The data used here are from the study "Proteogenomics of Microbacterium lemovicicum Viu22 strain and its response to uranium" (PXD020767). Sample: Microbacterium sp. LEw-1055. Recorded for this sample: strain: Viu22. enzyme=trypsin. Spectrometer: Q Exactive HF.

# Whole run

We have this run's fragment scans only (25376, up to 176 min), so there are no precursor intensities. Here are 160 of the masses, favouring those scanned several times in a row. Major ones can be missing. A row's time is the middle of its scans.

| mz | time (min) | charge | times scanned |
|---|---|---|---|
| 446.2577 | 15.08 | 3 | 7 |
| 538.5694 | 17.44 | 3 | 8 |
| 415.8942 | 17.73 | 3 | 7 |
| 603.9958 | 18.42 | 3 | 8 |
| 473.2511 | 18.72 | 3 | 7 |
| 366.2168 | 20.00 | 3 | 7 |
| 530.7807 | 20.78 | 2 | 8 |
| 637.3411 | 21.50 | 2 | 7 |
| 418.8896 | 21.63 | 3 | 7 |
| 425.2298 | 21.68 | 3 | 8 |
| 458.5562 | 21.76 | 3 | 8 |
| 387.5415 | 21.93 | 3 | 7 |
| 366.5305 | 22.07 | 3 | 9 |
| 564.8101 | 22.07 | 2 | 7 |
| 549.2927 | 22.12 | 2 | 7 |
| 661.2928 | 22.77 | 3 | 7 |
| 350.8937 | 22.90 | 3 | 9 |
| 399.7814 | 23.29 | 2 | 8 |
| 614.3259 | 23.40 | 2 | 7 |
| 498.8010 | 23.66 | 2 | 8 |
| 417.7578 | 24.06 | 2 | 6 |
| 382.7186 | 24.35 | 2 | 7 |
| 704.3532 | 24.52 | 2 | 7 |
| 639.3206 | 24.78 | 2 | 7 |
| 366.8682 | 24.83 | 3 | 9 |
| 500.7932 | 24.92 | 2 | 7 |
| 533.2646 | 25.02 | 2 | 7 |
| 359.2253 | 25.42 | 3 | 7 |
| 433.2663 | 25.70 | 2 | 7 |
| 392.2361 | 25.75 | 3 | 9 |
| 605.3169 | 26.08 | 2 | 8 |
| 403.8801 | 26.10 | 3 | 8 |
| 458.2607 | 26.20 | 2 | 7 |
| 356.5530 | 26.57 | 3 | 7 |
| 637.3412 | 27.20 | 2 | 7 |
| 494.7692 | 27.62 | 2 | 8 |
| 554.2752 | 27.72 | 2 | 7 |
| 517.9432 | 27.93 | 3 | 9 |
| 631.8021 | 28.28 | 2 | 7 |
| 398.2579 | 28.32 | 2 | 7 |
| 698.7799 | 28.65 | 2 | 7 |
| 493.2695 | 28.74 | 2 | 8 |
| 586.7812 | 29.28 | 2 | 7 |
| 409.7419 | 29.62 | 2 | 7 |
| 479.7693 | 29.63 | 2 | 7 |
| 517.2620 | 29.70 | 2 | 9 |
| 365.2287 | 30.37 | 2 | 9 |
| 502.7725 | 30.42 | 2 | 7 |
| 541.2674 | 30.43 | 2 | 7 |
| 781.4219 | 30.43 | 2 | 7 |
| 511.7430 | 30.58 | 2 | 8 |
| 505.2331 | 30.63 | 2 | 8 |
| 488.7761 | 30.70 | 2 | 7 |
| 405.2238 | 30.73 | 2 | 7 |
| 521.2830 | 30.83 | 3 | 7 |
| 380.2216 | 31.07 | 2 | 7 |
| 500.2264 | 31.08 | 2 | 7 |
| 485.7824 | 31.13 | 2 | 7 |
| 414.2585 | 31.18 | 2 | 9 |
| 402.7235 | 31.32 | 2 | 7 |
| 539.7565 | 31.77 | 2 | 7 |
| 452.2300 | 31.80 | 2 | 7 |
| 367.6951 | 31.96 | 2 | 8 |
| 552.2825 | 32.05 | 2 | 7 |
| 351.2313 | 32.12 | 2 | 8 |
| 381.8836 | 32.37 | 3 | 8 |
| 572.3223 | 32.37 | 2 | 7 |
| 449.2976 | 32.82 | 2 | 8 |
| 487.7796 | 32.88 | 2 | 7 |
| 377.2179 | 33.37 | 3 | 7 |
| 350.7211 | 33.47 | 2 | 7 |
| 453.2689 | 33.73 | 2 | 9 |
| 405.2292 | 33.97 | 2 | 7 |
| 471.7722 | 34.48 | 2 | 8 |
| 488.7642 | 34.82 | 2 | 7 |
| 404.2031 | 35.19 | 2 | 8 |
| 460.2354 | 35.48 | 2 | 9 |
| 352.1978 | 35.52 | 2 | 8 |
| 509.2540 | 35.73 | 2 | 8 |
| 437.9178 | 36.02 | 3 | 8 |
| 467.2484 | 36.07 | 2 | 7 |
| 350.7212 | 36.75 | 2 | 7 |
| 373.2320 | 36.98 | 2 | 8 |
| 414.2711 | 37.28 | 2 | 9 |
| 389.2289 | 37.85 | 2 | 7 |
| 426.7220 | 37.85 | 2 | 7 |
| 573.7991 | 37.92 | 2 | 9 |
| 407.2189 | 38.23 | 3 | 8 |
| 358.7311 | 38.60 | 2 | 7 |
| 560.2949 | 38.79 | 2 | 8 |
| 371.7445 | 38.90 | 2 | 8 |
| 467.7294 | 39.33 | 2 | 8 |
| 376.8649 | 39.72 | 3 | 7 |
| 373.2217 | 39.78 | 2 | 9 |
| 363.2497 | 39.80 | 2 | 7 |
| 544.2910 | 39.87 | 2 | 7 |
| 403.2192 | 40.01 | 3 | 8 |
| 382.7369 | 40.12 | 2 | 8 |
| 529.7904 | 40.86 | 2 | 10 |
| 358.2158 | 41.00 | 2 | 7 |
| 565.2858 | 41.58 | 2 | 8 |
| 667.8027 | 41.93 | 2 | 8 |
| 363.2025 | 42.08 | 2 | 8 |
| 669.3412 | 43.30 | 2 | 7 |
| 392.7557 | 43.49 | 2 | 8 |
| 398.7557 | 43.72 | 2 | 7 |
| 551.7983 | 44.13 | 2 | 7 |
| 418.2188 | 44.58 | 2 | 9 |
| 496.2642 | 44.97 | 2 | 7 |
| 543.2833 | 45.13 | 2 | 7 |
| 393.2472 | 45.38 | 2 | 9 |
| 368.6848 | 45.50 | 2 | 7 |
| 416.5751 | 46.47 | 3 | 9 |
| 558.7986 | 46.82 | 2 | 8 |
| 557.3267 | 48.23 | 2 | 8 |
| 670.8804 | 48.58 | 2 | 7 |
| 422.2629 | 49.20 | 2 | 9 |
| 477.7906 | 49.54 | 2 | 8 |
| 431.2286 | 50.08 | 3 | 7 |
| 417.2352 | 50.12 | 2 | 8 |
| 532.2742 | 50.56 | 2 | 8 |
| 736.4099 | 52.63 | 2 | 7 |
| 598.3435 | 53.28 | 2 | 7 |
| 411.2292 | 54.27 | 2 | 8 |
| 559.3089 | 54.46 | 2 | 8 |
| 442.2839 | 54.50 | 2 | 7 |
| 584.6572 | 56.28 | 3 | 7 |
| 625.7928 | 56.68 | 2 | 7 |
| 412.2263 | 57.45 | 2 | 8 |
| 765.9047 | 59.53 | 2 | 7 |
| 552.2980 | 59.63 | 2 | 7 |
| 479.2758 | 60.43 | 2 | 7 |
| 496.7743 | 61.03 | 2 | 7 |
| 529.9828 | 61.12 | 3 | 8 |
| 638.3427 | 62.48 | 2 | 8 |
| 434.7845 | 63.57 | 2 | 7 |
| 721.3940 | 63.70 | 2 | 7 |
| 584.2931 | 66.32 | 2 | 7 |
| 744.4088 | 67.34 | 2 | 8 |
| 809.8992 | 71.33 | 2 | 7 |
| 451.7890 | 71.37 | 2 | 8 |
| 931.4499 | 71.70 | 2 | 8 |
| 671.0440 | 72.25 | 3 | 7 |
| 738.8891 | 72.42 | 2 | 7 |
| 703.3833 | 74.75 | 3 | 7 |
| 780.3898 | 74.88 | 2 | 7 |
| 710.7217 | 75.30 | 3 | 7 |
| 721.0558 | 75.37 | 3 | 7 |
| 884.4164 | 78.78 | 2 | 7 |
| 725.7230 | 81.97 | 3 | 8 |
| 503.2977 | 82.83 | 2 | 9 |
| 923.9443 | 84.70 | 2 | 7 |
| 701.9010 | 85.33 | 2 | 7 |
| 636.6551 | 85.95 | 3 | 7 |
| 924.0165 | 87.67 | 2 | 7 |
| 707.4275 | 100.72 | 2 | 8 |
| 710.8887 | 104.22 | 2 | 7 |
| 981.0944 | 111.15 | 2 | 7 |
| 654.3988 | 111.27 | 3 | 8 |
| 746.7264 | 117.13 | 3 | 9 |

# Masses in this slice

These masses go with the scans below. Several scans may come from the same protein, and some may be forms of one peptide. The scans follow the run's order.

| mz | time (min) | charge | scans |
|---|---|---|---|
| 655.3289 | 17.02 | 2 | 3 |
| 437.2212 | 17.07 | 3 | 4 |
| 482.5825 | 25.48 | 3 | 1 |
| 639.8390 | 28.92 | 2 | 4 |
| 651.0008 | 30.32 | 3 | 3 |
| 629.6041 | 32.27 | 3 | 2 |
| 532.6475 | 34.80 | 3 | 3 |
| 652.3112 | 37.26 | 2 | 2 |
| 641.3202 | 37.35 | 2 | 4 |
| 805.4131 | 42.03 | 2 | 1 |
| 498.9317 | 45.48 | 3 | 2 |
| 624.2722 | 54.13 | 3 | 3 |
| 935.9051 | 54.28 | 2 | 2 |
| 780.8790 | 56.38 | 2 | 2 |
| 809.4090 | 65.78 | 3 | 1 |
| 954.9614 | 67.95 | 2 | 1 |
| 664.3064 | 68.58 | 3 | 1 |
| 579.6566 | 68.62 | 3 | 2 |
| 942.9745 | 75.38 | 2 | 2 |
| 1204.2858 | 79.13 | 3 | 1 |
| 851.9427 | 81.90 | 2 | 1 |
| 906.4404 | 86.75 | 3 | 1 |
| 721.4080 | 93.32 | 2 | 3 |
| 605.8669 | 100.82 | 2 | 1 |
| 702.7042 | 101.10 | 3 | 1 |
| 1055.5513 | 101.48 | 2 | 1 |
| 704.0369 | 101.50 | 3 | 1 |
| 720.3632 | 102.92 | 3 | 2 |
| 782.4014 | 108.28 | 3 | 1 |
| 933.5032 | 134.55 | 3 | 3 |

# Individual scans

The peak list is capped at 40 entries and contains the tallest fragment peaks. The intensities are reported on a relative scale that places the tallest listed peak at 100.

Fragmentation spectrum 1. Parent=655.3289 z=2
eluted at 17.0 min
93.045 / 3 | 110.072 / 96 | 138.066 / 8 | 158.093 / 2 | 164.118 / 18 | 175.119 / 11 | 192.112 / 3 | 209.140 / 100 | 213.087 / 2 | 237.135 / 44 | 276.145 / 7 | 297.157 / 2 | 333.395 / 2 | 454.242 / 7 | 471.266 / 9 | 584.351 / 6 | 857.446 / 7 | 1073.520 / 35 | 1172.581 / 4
Sequence: HVSESGEIPAGAR
Confidence: confident, 99%
Marked peaks:
* 209.140 = a(2)+
* 110.072 = immonium H
* 237.135 = b(2)+
* 1073.520 = y(11)+
* 175.119 = y(1)+
* 471.266 = y(5)+
* 454.242 = y(5)-NH3+
* 857.446 = y(9)+
* 584.351 = y(6)+
* 1172.581 = y(12)+
* 158.093 = y(1)-NH3+
* 297.157 = PAGA internal

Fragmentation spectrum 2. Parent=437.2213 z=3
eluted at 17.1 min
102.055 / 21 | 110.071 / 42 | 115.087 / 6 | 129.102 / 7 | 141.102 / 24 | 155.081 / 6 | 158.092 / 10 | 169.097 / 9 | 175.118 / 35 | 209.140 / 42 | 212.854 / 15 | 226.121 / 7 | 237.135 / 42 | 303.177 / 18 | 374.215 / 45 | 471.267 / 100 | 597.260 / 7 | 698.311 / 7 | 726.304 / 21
Same neutral mass as scan 1, in a different charge state and at about the same time. The peaks in common include that scan's b(2)+, y(1)+ and y(5)+.
Sequence: HVSESGEIPAGAR
Confidence: confident, 99%
Marked peaks:
* 471.267 = y(5)+
* 374.215 = y(4)+
* 110.071 = immonium H
* 209.140 = a(2)+
* 237.135 = b(2)+
* 175.118 = y(1)+
* 141.102 = PA-CO internal
* 102.055 = immonium E
* 726.304 = b(7)+
* 303.177 = y(3)+
* 158.092 = y(1)-NH3+
* 169.097 = PA internal
* 698.311 = a(7)+
* 597.260 = b(6)+
* 226.121 = PAG internal

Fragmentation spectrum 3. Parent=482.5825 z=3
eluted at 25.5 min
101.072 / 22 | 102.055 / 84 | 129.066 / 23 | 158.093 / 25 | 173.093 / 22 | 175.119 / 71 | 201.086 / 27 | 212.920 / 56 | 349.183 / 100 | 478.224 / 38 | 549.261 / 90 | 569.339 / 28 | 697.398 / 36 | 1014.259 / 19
Sequence: LRDAIAGAEAESSR
Confidence: fairly confident, 90%
Marked peaks:
* 349.183 = y(3)+
* 549.261 = y(5)+
* 102.055 = immonium E
* 175.119 = y(1)+
* 478.224 = y(4)+
* 697.398 = b(7)+
* 569.339 = b(5)+
* 201.086 = AE internal
* 158.093 = y(1)-NH3+
* 129.066 = AG internal
* 101.072 = AG-CO internal
* 173.093 = AE-CO internal

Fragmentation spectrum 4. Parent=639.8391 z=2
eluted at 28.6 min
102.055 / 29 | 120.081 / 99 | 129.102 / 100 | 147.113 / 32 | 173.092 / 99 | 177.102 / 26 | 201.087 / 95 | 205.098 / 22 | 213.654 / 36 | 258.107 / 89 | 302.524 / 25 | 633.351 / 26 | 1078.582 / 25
Sequence: AEGFLQSGDKVK
Confidence: fairly confident, 90%
Marked peaks:
* 129.102 = y(1)-H2O+
* 173.092 = a(2)+
* 120.081 = immonium F
* 201.087 = b(2)+
* 258.107 = b(3)+
* 147.113 = y(1)+
* 102.055 = immonium E
* 177.102 = GF-CO internal
* 633.351 = y(6)+
* 1078.582 = y(10)+
* 205.098 = GF internal

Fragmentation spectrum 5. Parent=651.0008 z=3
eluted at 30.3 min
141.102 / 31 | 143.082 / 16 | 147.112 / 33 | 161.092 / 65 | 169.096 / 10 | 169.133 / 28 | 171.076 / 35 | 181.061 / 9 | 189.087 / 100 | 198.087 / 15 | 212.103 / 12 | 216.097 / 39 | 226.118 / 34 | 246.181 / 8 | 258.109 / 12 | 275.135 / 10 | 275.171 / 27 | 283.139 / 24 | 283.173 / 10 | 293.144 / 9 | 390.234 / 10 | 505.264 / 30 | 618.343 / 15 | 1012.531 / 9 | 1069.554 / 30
Sequence: STSQPAGGPVGGTHVITEGAK
Confidence: fairly confident, 90%
Marked peaks:
* 189.087 = b(2)+
* 161.092 = a(2)+
* 216.097 = SQ internal
* 171.076 = b(2)-H2O+
* 226.118 = QP internal
* 147.112 = y(1)+
* 141.102 = PA-CO internal
* 505.264 = y(5)+
* 1069.554 = y(11)+
* 275.171 = y(3)+
* 283.139 = PAGG internal
* 198.087 = SQ-H2O internal
* 618.343 = y(6)+
* 212.103 = GGP internal
* 258.109 = b(3)-H2O+
* 169.096 = PA internal
* 1012.531 = y(10)+

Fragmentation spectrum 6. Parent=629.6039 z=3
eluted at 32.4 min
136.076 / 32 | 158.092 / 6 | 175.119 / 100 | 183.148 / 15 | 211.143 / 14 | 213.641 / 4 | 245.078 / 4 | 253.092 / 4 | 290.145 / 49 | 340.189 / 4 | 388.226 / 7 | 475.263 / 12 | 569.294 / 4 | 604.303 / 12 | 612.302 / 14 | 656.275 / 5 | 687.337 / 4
Sequence: AGHDFGATYSEM[Oxidation]ESAAAR
Confidence: fairly confident, 90%
Marked peaks:
* 175.119 = y(1)+
* 136.076 = immonium Y
* 475.263 = y(5)+
* 604.303 = y(6)+
* 388.226 = y(4)+
* 158.092 = y(1)-NH3+
* 656.275 = b(7)+
* 687.337 = y(7)-CH4SO+
* 253.092 = HD internal

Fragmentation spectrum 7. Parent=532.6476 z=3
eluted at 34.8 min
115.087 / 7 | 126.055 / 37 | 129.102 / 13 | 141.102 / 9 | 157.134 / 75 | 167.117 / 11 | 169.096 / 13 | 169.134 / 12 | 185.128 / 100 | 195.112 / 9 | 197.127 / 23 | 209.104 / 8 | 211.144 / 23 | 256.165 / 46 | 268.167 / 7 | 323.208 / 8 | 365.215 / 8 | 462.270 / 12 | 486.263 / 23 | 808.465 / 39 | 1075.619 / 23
Sequence: LAAAPPPVAPPKPAGGGK
Confidence: fairly confident, 90%
Marked peaks:
* 185.128 = b(2)+
* 157.134 = a(2)+
* 256.165 = b(3)+
* 808.465 = y(9)+
* 1075.619 = y(12)+
* 486.263 = y(6)+
* 197.127 = PV internal
* 129.102 = y(1)-H2O+
* 169.096 = AP internal
* 462.270 = PPPVA internal
* 169.134 = PV-CO internal
* 167.117 = b(2)-H2O+
* 195.112 = y(5)++
* 141.102 = AP-CO internal
* 365.215 = PPVA internal
* 323.208 = PPK internal
* 268.167 = PVA internal

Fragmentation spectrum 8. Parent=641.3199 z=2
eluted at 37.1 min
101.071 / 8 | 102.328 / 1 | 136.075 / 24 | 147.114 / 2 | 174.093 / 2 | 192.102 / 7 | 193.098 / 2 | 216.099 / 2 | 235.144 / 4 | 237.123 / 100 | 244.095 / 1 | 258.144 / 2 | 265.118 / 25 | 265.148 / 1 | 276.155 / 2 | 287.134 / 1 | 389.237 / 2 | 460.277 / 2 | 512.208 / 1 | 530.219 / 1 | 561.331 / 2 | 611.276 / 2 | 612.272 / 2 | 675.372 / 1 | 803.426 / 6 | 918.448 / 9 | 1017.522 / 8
Sequence: TYVDGANTALEK
Confidence: confident, 99%
Marked peaks:
* 237.123 = a(2)+
* 265.118 = b(2)+
* 136.075 = immonium Y
* 918.448 = y(9)+
* 1017.522 = y(10)+
* 803.426 = y(8)+
* 147.114 = y(1)+
* 276.155 = y(2)+
* 460.277 = y(4)+
* 389.237 = y(3)+
* 561.331 = y(5)+
* 258.144 = y(2)-H2O+
* 216.099 = NT internal
* 287.134 = ANT internal
* 675.372 = y(6)+
* 244.095 = DGA internal

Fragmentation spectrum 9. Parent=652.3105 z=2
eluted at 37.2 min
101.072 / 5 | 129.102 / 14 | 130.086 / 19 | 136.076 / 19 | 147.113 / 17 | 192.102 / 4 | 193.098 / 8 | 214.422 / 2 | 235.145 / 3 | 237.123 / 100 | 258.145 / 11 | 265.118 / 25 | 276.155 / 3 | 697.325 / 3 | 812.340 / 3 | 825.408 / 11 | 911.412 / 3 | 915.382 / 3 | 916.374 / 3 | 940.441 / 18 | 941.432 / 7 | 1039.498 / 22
Sequence: TYVDGANTALEK with a sodium ion in place of a proton (+21.982 Da); the site is not settled
Confidence: tentative, 40%
Next best: other (tentative, 60%)
Marked peaks:
* 237.123 = a(2)+
* 265.118 = b(2)+
* 1039.498 = y(10)+
* 136.076 = immonium Y
* 130.086 = y(1)-NH3+
* 940.441 = y(9)+
* 147.113 = y(1)+
* 129.102 = y(1)-H2O+
* 258.145 = y(2)-H2O+
* 276.155 = y(2)+
* 915.382 = b(9)+

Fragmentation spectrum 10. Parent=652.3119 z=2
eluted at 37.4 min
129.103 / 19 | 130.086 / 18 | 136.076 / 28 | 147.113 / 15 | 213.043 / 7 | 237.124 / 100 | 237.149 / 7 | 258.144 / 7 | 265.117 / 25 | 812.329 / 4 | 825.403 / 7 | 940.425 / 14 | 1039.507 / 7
Sequence: TYVDGANTALEK + a sodium ion in place of a proton (+21.982 Da) (site open)
Confidence: tentative, 40%
Next best: other (tentative, 60%)
Marked peaks:
* 237.124 = a(2)+
* 136.076 = immonium Y
* 265.117 = b(2)+
* 129.103 = y(1)-H2O+
* 130.086 = y(1)-NH3+
* 147.113 = y(1)+
* 940.425 = y(9)+
* 1039.507 = y(10)+
* 825.403 = y(8)+

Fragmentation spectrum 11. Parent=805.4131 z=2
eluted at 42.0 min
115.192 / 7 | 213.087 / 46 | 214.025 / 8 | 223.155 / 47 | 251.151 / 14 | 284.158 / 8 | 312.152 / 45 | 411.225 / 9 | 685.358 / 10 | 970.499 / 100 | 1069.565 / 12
Sequence: GTAPDVVPSTPAPASSR
Confidence: tentative, 60%
Next best: other (tentative, 40%)
Marked peaks:
* 970.499 = y(10)+
* 1069.565 = y(11)+
* 685.358 = y(7)+
* 411.225 = PDVV internal

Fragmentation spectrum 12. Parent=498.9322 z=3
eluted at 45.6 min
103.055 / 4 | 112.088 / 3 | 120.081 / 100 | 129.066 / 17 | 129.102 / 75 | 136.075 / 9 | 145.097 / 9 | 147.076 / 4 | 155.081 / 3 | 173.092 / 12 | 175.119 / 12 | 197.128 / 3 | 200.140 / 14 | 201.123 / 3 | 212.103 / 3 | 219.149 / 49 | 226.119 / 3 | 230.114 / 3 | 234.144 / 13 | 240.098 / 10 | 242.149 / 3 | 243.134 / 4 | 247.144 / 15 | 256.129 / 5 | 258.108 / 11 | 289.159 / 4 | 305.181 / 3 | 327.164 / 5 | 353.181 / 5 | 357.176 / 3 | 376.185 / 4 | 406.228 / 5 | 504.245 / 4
Sequence: FVEQLQTATATAKS
Confidence: fairly confident, 90%
Marked peaks:
* 120.081 = immonium F
* 219.149 = a(2)+
* 247.144 = b(2)+
* 200.140 = AK internal
* 234.144 = y(2)+
* 173.092 = TA internal
* 258.108 = EQ internal
* 240.098 = EQ-H2O internal
* 145.097 = TA-CO internal
* 406.228 = y(4)+
* 504.245 = b(4)+
* 376.185 = b(3)+
* 155.081 = TA-H2O internal
* 305.181 = y(3)+
* 230.114 = QT internal
* 212.103 = QT-H2O internal
* 357.176 = VEQ internal
* 242.149 = QL internal

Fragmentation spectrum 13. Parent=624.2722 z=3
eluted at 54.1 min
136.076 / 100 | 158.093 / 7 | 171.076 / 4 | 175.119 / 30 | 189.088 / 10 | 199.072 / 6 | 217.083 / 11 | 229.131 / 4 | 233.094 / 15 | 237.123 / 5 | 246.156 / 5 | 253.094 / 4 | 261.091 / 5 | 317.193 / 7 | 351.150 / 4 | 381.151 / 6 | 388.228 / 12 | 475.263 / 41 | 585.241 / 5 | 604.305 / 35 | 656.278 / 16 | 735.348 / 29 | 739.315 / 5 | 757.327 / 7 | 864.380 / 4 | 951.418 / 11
Against scan 6, the neutral mass is about 16.00 Da lighter. Shared peaks include scan 6's b(7)+, y(1)+, y(4)+, y(5)+ and y(6)+.
Sequence: AGHDFGATYSEMESAAAR
Confidence: confident, 99%
Marked peaks:
* 136.076 = immonium Y
* 475.263 = y(5)+
* 604.305 = y(6)+
* 175.119 = y(1)+
* 735.348 = y(7)+
* 656.278 = b(7)+
* 233.094 = EM-CO internal
* 388.228 = y(4)+
* 951.418 = y(9)+
* 217.083 = SE internal
* 189.088 = SE-CO internal
* 317.193 = y(3)+
* 158.093 = y(1)-NH3+
* 757.327 = b(8)+
* 381.151 = b(4)+
* 199.072 = SE-H2O internal
* 585.241 = b(6)+
* 739.315 = b(8)-H2O+
* 261.091 = EM internal
* 246.156 = y(2)+
* 229.131 = y(2)-NH3+
* 253.094 = HD internal
* 864.380 = y(8)+

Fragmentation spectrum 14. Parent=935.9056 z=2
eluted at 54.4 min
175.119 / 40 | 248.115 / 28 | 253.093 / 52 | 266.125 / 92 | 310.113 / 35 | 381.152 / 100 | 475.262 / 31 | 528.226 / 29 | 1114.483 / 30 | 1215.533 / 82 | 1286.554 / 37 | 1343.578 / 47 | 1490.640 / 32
Same neutral mass as scan 13, in a different charge state and at about the same time. Recurring here: scan 13's b(4)+, y(1)+ and y(5)+.
Sequence: AGHDFGATYSEMESAAAR
Confidence: fairly confident, 90%
Marked peaks:
* 381.152 = b(4)+
* 266.125 = b(3)+
* 1215.533 = y(11)+
* 253.093 = HD internal
* 1343.578 = y(13)+
* 175.119 = y(1)+
* 1286.554 = y(12)+
* 310.113 = GHD internal
* 475.262 = y(5)+
* 1114.483 = y(10)+
* 528.226 = b(5)+
* 248.115 = b(3)-H2O+

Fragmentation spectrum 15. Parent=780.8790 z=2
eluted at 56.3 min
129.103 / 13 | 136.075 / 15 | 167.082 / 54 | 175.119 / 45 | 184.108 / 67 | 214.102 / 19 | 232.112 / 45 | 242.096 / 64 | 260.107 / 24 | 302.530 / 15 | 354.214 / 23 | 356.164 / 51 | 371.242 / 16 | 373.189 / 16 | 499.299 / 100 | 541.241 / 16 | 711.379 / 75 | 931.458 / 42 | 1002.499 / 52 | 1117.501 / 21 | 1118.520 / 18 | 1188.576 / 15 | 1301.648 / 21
Sequence: QMLADAGYPDGAPVR
Confidence: confident, 99%
Marked peaks:
* 499.299 = y(5)+
* 711.379 = y(7)+
* 242.096 = b(2)-H2O+
* 1002.499 = y(10)+
* 356.164 = b(3)-NH3+
* 232.112 = a(2)+
* 175.119 = y(1)+
* 931.458 = y(9)+
* 260.107 = b(2)+
* 354.214 = y(3)-NH3+
* 1301.648 = y(13)+
* 371.242 = y(3)+
* 373.189 = b(3)+
* 541.241 = b(5)-H2O+
* 1188.576 = y(12)+
* 136.075 = immonium Y

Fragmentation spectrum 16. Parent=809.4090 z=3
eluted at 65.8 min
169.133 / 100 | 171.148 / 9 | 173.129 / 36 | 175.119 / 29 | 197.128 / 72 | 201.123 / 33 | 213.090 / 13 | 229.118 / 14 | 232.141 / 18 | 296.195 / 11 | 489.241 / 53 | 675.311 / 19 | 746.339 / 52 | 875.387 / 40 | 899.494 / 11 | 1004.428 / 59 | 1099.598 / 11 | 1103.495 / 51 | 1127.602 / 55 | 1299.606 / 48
Sequence: IDDRGKLSLEPVVEEAADQEGR
Confidence: fairly confident, 90%
Marked peaks:
* 169.133 = PV-CO internal
* 197.128 = PV internal
* 1004.428 = y(9)+
* 1127.602 = b(10)+
* 489.241 = y(4)+
* 746.339 = y(7)+
* 1103.495 = y(10)+
* 1299.606 = y(12)+
* 875.387 = y(8)+
* 201.123 = a(2)+
* 175.119 = y(1)+
* 675.311 = y(6)+
* 232.141 = y(2)+
* 229.118 = b(2)+
* 296.195 = PVV internal

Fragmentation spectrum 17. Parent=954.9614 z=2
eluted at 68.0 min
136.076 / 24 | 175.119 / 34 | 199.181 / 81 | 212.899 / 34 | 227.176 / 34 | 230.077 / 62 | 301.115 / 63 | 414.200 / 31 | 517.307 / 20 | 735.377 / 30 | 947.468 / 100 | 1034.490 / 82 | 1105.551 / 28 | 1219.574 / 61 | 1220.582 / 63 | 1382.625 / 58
Sequence: IINDAYNASPDSMSAALR
Confidence: confident, 99%
Marked peaks:
* 947.468 = y(9)+
* 1034.490 = y(10)+
* 199.181 = a(2)+
* 1220.582 = y(12)+ 13C
* 301.115 = NDA internal
* 230.077 = ND internal
* 1219.574 = y(12)+
* 1382.625 = y(13)+
* 175.119 = y(1)+
* 227.176 = b(2)+
* 414.200 = INDA internal
* 735.377 = y(7)+
* 1105.551 = y(11)+
* 136.076 = immonium Y
* 517.307 = y(5)+

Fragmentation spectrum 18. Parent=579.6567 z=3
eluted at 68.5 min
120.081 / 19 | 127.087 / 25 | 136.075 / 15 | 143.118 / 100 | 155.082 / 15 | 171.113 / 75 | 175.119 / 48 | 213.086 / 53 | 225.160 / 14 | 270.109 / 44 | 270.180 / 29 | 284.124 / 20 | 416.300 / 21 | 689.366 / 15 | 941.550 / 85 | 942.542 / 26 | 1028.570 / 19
Sequence: GLVVGPDASPAELDKLR
Confidence: fairly confident, 90%
Marked peaks:
* 143.118 = a(2)+
* 941.550 = y(8)+
* 171.113 = b(2)+
* 213.086 = PD internal
* 175.119 = y(1)+
* 270.109 = GPD internal
* 270.180 = b(3)+
* 127.087 = GP-CO internal
* 416.300 = y(3)+
* 284.124 = PDA internal
* 1028.570 = y(9)+
* 155.082 = GP internal

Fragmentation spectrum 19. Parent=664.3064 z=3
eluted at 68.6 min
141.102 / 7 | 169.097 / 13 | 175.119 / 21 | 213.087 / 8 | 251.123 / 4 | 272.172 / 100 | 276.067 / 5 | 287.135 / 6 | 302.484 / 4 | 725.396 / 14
Sequence: MFC[Carbamidomethyl]DITTPDGQPAVADPR
Confidence: tentative, 55%
Next best: MFC[Carbamidomethyl]DLTTPDGQPAVADPR (doubtful, 5%); other (tentative, 40%)
The sequence fits with Ile and with Leu.
Marked peaks for the first candidate:
* 272.172 = y(2)+
* 175.119 = y(1)+
* 725.396 = y(7)+
* 169.097 = PA internal
* 213.087 = PD internal
* 141.102 = PA-CO internal
* 276.067 = C[Carbamidomethyl]D internal
* 251.123 = a(2)+

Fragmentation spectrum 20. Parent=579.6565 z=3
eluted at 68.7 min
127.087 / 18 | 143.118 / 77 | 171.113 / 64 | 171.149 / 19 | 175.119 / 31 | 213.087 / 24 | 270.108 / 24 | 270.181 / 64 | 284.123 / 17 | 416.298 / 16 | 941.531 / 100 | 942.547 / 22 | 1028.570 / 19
The same precursor as scan 18 and at about the same time. The peaks in common include scan 18's b(2)+, b(3)+, y(1)+, y(3)+ and y(9)+.
Sequence: GLVVGPDASPAELDKLR
Confidence: fairly confident, 90%
Marked peaks:
* 143.118 = a(2)+
* 270.181 = b(3)+
* 171.113 = b(2)+
* 175.119 = y(1)+
* 213.087 = PD internal
* 270.108 = GPD internal
* 1028.570 = y(9)+
* 284.123 = PDA internal
* 416.298 = y(3)+

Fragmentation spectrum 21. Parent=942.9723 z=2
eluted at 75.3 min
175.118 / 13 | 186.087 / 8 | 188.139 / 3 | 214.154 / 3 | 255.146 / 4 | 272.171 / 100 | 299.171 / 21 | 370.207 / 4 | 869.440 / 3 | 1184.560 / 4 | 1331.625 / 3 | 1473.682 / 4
Sequence: IGQIAAFEADGSLQPDPR
Confidence: fairly confident, 90%
Marked peaks:
* 272.171 = y(2)+
* 299.171 = b(3)+
* 175.118 = y(1)+
* 186.087 = GQ internal
* 255.146 = y(2)-NH3+
* 370.207 = GQIA internal
* 1184.560 = y(11)+
* 1473.682 = y(14)+
* 1331.625 = y(12)+
* 869.440 = y(8)+

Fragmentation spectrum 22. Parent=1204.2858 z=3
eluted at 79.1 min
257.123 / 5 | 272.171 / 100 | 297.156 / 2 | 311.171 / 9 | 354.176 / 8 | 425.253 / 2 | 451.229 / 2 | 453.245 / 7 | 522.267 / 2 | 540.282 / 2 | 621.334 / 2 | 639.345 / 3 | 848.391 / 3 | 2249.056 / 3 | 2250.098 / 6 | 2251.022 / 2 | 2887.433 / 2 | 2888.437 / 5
Sequence: AGGAPVPAGATAAVPVAGVAASADDAVAPVTETGRPTDPR
Confidence: tentative, 60%
Next best: other (tentative, 40%)
Marked peaks:
* 272.171 = y(2)+
* 354.176 = b(5)+
* 453.245 = b(6)+
* 257.123 = b(4)+
* 425.253 = a(6)+
* 297.156 = PAGA internal
* 621.334 = b(8)+

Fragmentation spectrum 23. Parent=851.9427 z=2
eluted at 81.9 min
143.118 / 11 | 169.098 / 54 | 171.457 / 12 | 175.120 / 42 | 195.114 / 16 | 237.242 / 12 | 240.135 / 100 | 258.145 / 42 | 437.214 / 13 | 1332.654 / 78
Sequence: VSALPGGQTGLGIDFDR
Confidence: fairly confident, 90%
Marked peaks:
* 240.135 = b(3)-H2O+
* 1332.654 = y(13)+
* 169.098 = b(2)-H2O+
* 258.145 = b(3)+
* 175.120 = y(1)+
* 437.214 = y(3)+

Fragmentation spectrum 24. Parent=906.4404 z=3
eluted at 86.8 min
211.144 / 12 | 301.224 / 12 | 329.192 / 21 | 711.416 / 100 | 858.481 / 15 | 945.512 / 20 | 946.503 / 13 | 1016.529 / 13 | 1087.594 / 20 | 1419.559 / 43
Sequence: MADEADSRDVVDDPIAASFPATIPGR selected as M+1
Confidence: tentative, 60%
Next best: other (tentative, 40%)
Marked peaks:
* 711.416 = y(7)+
* 1419.559 = b(13)+
* 329.192 = y(3)+
* 945.512 = y(9)+
* 1087.594 = y(11)+
* 858.481 = y(8)+
* 211.144 = PI internal

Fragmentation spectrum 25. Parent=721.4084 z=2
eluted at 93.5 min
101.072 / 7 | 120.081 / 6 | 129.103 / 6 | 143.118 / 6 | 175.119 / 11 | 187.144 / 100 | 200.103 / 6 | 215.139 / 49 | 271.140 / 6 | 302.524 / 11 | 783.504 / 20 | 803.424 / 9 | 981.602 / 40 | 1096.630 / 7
Sequence: TLMDPTPTILALR
Confidence: fairly confident, 90%
Marked peaks:
* 187.144 = a(2)+
* 215.139 = b(2)+
* 981.602 = y(9)+
* 783.504 = y(7)+
* 175.119 = y(1)+
* 1096.630 = y(10)+

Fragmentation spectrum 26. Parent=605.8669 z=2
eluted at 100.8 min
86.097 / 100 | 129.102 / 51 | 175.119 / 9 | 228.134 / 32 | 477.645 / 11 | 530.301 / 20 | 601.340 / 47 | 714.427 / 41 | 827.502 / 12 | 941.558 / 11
Sequence: GVLNLLAGLGQR
Confidence: confident, 99%
Marked peaks:
* 86.097 = immonium L/I
* 129.102 = a(2)+
* 601.340 = y(6)+
* 714.427 = y(7)+
* 228.134 = LN internal
* 530.301 = y(5)+
* 827.502 = y(8)+
* 941.558 = y(9)+
* 175.119 = y(1)+

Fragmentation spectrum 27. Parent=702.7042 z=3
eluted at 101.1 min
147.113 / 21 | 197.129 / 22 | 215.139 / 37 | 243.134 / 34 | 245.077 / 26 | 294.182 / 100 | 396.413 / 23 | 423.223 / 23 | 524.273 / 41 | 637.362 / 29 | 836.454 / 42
Sequence: QKILDEATELEAQITEFK
Confidence: fairly confident, 90%
Marked peaks:
* 294.182 = y(2)+
* 836.454 = y(7)+
* 524.273 = y(4)+
* 215.139 = IT internal
* 243.134 = EL internal
* 637.362 = y(5)+
* 245.077 = DE internal
* 423.223 = y(3)+
* 197.129 = IT-H2O internal
* 147.113 = y(1)+

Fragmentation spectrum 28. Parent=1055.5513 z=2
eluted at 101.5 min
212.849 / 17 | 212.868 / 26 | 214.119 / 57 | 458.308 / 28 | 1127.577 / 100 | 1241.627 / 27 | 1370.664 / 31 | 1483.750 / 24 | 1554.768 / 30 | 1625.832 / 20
Sequence: VNLGTAALENPEWAADVIAR
Confidence: fairly confident, 90%
Marked peaks:
* 1127.577 = y(10)+
* 214.119 = b(2)+
* 1370.664 = y(12)+
* 1554.768 = y(14)+
* 458.308 = y(4)+
* 1241.627 = y(11)+
* 1483.750 = y(13)+
* 1625.832 = y(15)+

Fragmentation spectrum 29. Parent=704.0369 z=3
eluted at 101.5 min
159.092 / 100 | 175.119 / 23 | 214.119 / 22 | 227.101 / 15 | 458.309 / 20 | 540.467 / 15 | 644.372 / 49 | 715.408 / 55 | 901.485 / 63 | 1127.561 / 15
Sequence: VNLGTAALENPEWAADVIAR
Confidence: fairly confident, 90%
Marked peaks:
* 159.092 = immonium W
* 901.485 = y(8)+
* 715.408 = y(7)+
* 644.372 = y(6)+
* 175.119 = y(1)+
* 214.119 = b(2)+
* 458.309 = y(4)+
* 227.101 = PE internal

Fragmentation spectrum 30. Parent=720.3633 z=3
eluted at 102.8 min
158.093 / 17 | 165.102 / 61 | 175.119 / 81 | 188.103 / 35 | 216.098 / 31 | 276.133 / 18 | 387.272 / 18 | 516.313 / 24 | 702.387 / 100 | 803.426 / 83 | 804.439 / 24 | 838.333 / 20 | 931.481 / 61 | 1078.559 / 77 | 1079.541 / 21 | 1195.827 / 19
Sequence: NTYGTGNFLIFQTGEEIVR
Confidence: fairly confident, 90%
Marked peaks:
* 702.387 = y(6)+
* 803.426 = y(7)+
* 175.119 = y(1)+
* 1078.559 = y(9)+
* 931.481 = y(8)+
* 188.103 = a(2)+
* 216.098 = b(2)+
* 516.313 = y(4)+
* 838.333 = b(8)-NH3+
* 276.133 = FQ internal
* 387.272 = y(3)+
* 158.093 = y(1)-NH3+

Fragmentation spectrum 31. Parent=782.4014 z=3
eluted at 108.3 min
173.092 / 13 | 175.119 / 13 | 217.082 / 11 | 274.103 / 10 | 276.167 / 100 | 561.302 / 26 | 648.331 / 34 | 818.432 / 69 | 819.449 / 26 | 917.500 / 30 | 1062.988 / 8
Sequence: AEQSLDDALVTDGIVGISGIDTR
Confidence: fairly confident, 90%
Marked peaks:
* 276.167 = y(2)+
* 818.432 = y(8)+
* 648.331 = y(6)+
* 917.500 = y(9)+
* 561.302 = y(5)+
* 175.119 = y(1)+
* 173.092 = a(2)+
* 217.082 = TD internal
* 274.103 = TDG internal

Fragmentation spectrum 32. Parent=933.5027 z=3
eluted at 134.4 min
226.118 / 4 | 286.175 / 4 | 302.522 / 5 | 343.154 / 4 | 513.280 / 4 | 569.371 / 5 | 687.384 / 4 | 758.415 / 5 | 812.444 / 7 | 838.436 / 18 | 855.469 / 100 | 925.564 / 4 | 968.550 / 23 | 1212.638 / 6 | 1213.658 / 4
Sequence: VALTALQDLATDLYADGVIPASTRPLN
Confidence: fairly confident, 90%
Marked peaks:
* 855.469 = y(8)+
* 968.550 = y(9)+
* 838.436 = y(8)-NH3+
* 812.444 = b(8)+
* 1212.638 = b(12)+
* 569.371 = b(6)+
* 758.415 = y(7)+
* 687.384 = y(6)+
* 513.280 = PASTR internal
* 286.175 = ALT internal

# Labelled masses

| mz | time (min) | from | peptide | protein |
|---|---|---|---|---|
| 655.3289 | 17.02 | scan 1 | HVSESGEIPAGAR | - |
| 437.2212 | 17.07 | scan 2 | HVSESGEIPAGAR | - |
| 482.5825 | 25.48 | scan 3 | LRDAIAGAEAESSR | - |
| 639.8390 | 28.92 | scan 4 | AEGFLQSGDKVK | - |
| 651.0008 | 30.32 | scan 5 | STSQPAGGPVGGTHVITEGAK | - |
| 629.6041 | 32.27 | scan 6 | AGHDFGATYSEM[Oxidation]ESAAAR | - |
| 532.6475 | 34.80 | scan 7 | LAAAPPPVAPPKPAGGGK | - |
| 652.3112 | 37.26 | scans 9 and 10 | TYVDGANTALEK and a sodium ion in place of a proton (+21.982 Da), position not fixed by the fragments (only a guess) | - |
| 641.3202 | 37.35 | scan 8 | TYVDGANTALEK | - |
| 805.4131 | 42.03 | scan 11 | GTAPDVVPSTPAPASSR (uncertain) | - |
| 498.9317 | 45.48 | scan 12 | FVEQLQTATATAKS | - |
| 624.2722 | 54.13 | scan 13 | AGHDFGATYSEMESAAAR | - |
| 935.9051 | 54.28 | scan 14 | AGHDFGATYSEMESAAAR | - |
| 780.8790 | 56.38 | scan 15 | QMLADAGYPDGAPVR | - |
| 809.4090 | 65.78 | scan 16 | IDDRGKLSLEPVVEEAADQEGR | - |
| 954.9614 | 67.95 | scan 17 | IINDAYNASPDSMSAALR | - |
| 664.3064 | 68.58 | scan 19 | MFC[Carbamidomethyl]DITTPDGQPAVADPR (uncertain) | glnA, if the peptide is right |
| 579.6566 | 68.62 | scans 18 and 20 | GLVVGPDASPAELDKLR | - |
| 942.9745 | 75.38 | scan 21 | IGQIAAFEADGSLQPDPR | - |
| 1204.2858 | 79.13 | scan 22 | AGGAPVPAGATAAVPVAGVAASADDAVAPVTETGRPTDPR (uncertain) | - |
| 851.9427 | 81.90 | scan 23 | VSALPGGQTGLGIDFDR | - |
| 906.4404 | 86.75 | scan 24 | MADEADSRDVVDDPIAASFPATIPGR selected as M+1 (uncertain) | - |
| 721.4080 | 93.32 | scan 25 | TLMDPTPTILALR | - |
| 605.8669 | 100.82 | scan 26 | GVLNLLAGLGQR | - |
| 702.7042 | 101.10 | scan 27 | QKILDEATELEAQITEFK | - |
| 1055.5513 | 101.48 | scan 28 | VNLGTAALENPEWAADVIAR | - |
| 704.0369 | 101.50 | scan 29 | VNLGTAALENPEWAADVIAR | - |
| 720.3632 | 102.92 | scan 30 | NTYGTGNFLIFQTGEEIVR | - |
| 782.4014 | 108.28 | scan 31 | AEQSLDDALVTDGIVGISGIDTR | - |
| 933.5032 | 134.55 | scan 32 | VALTALQDLATDLYADGVIPASTRPLN | - |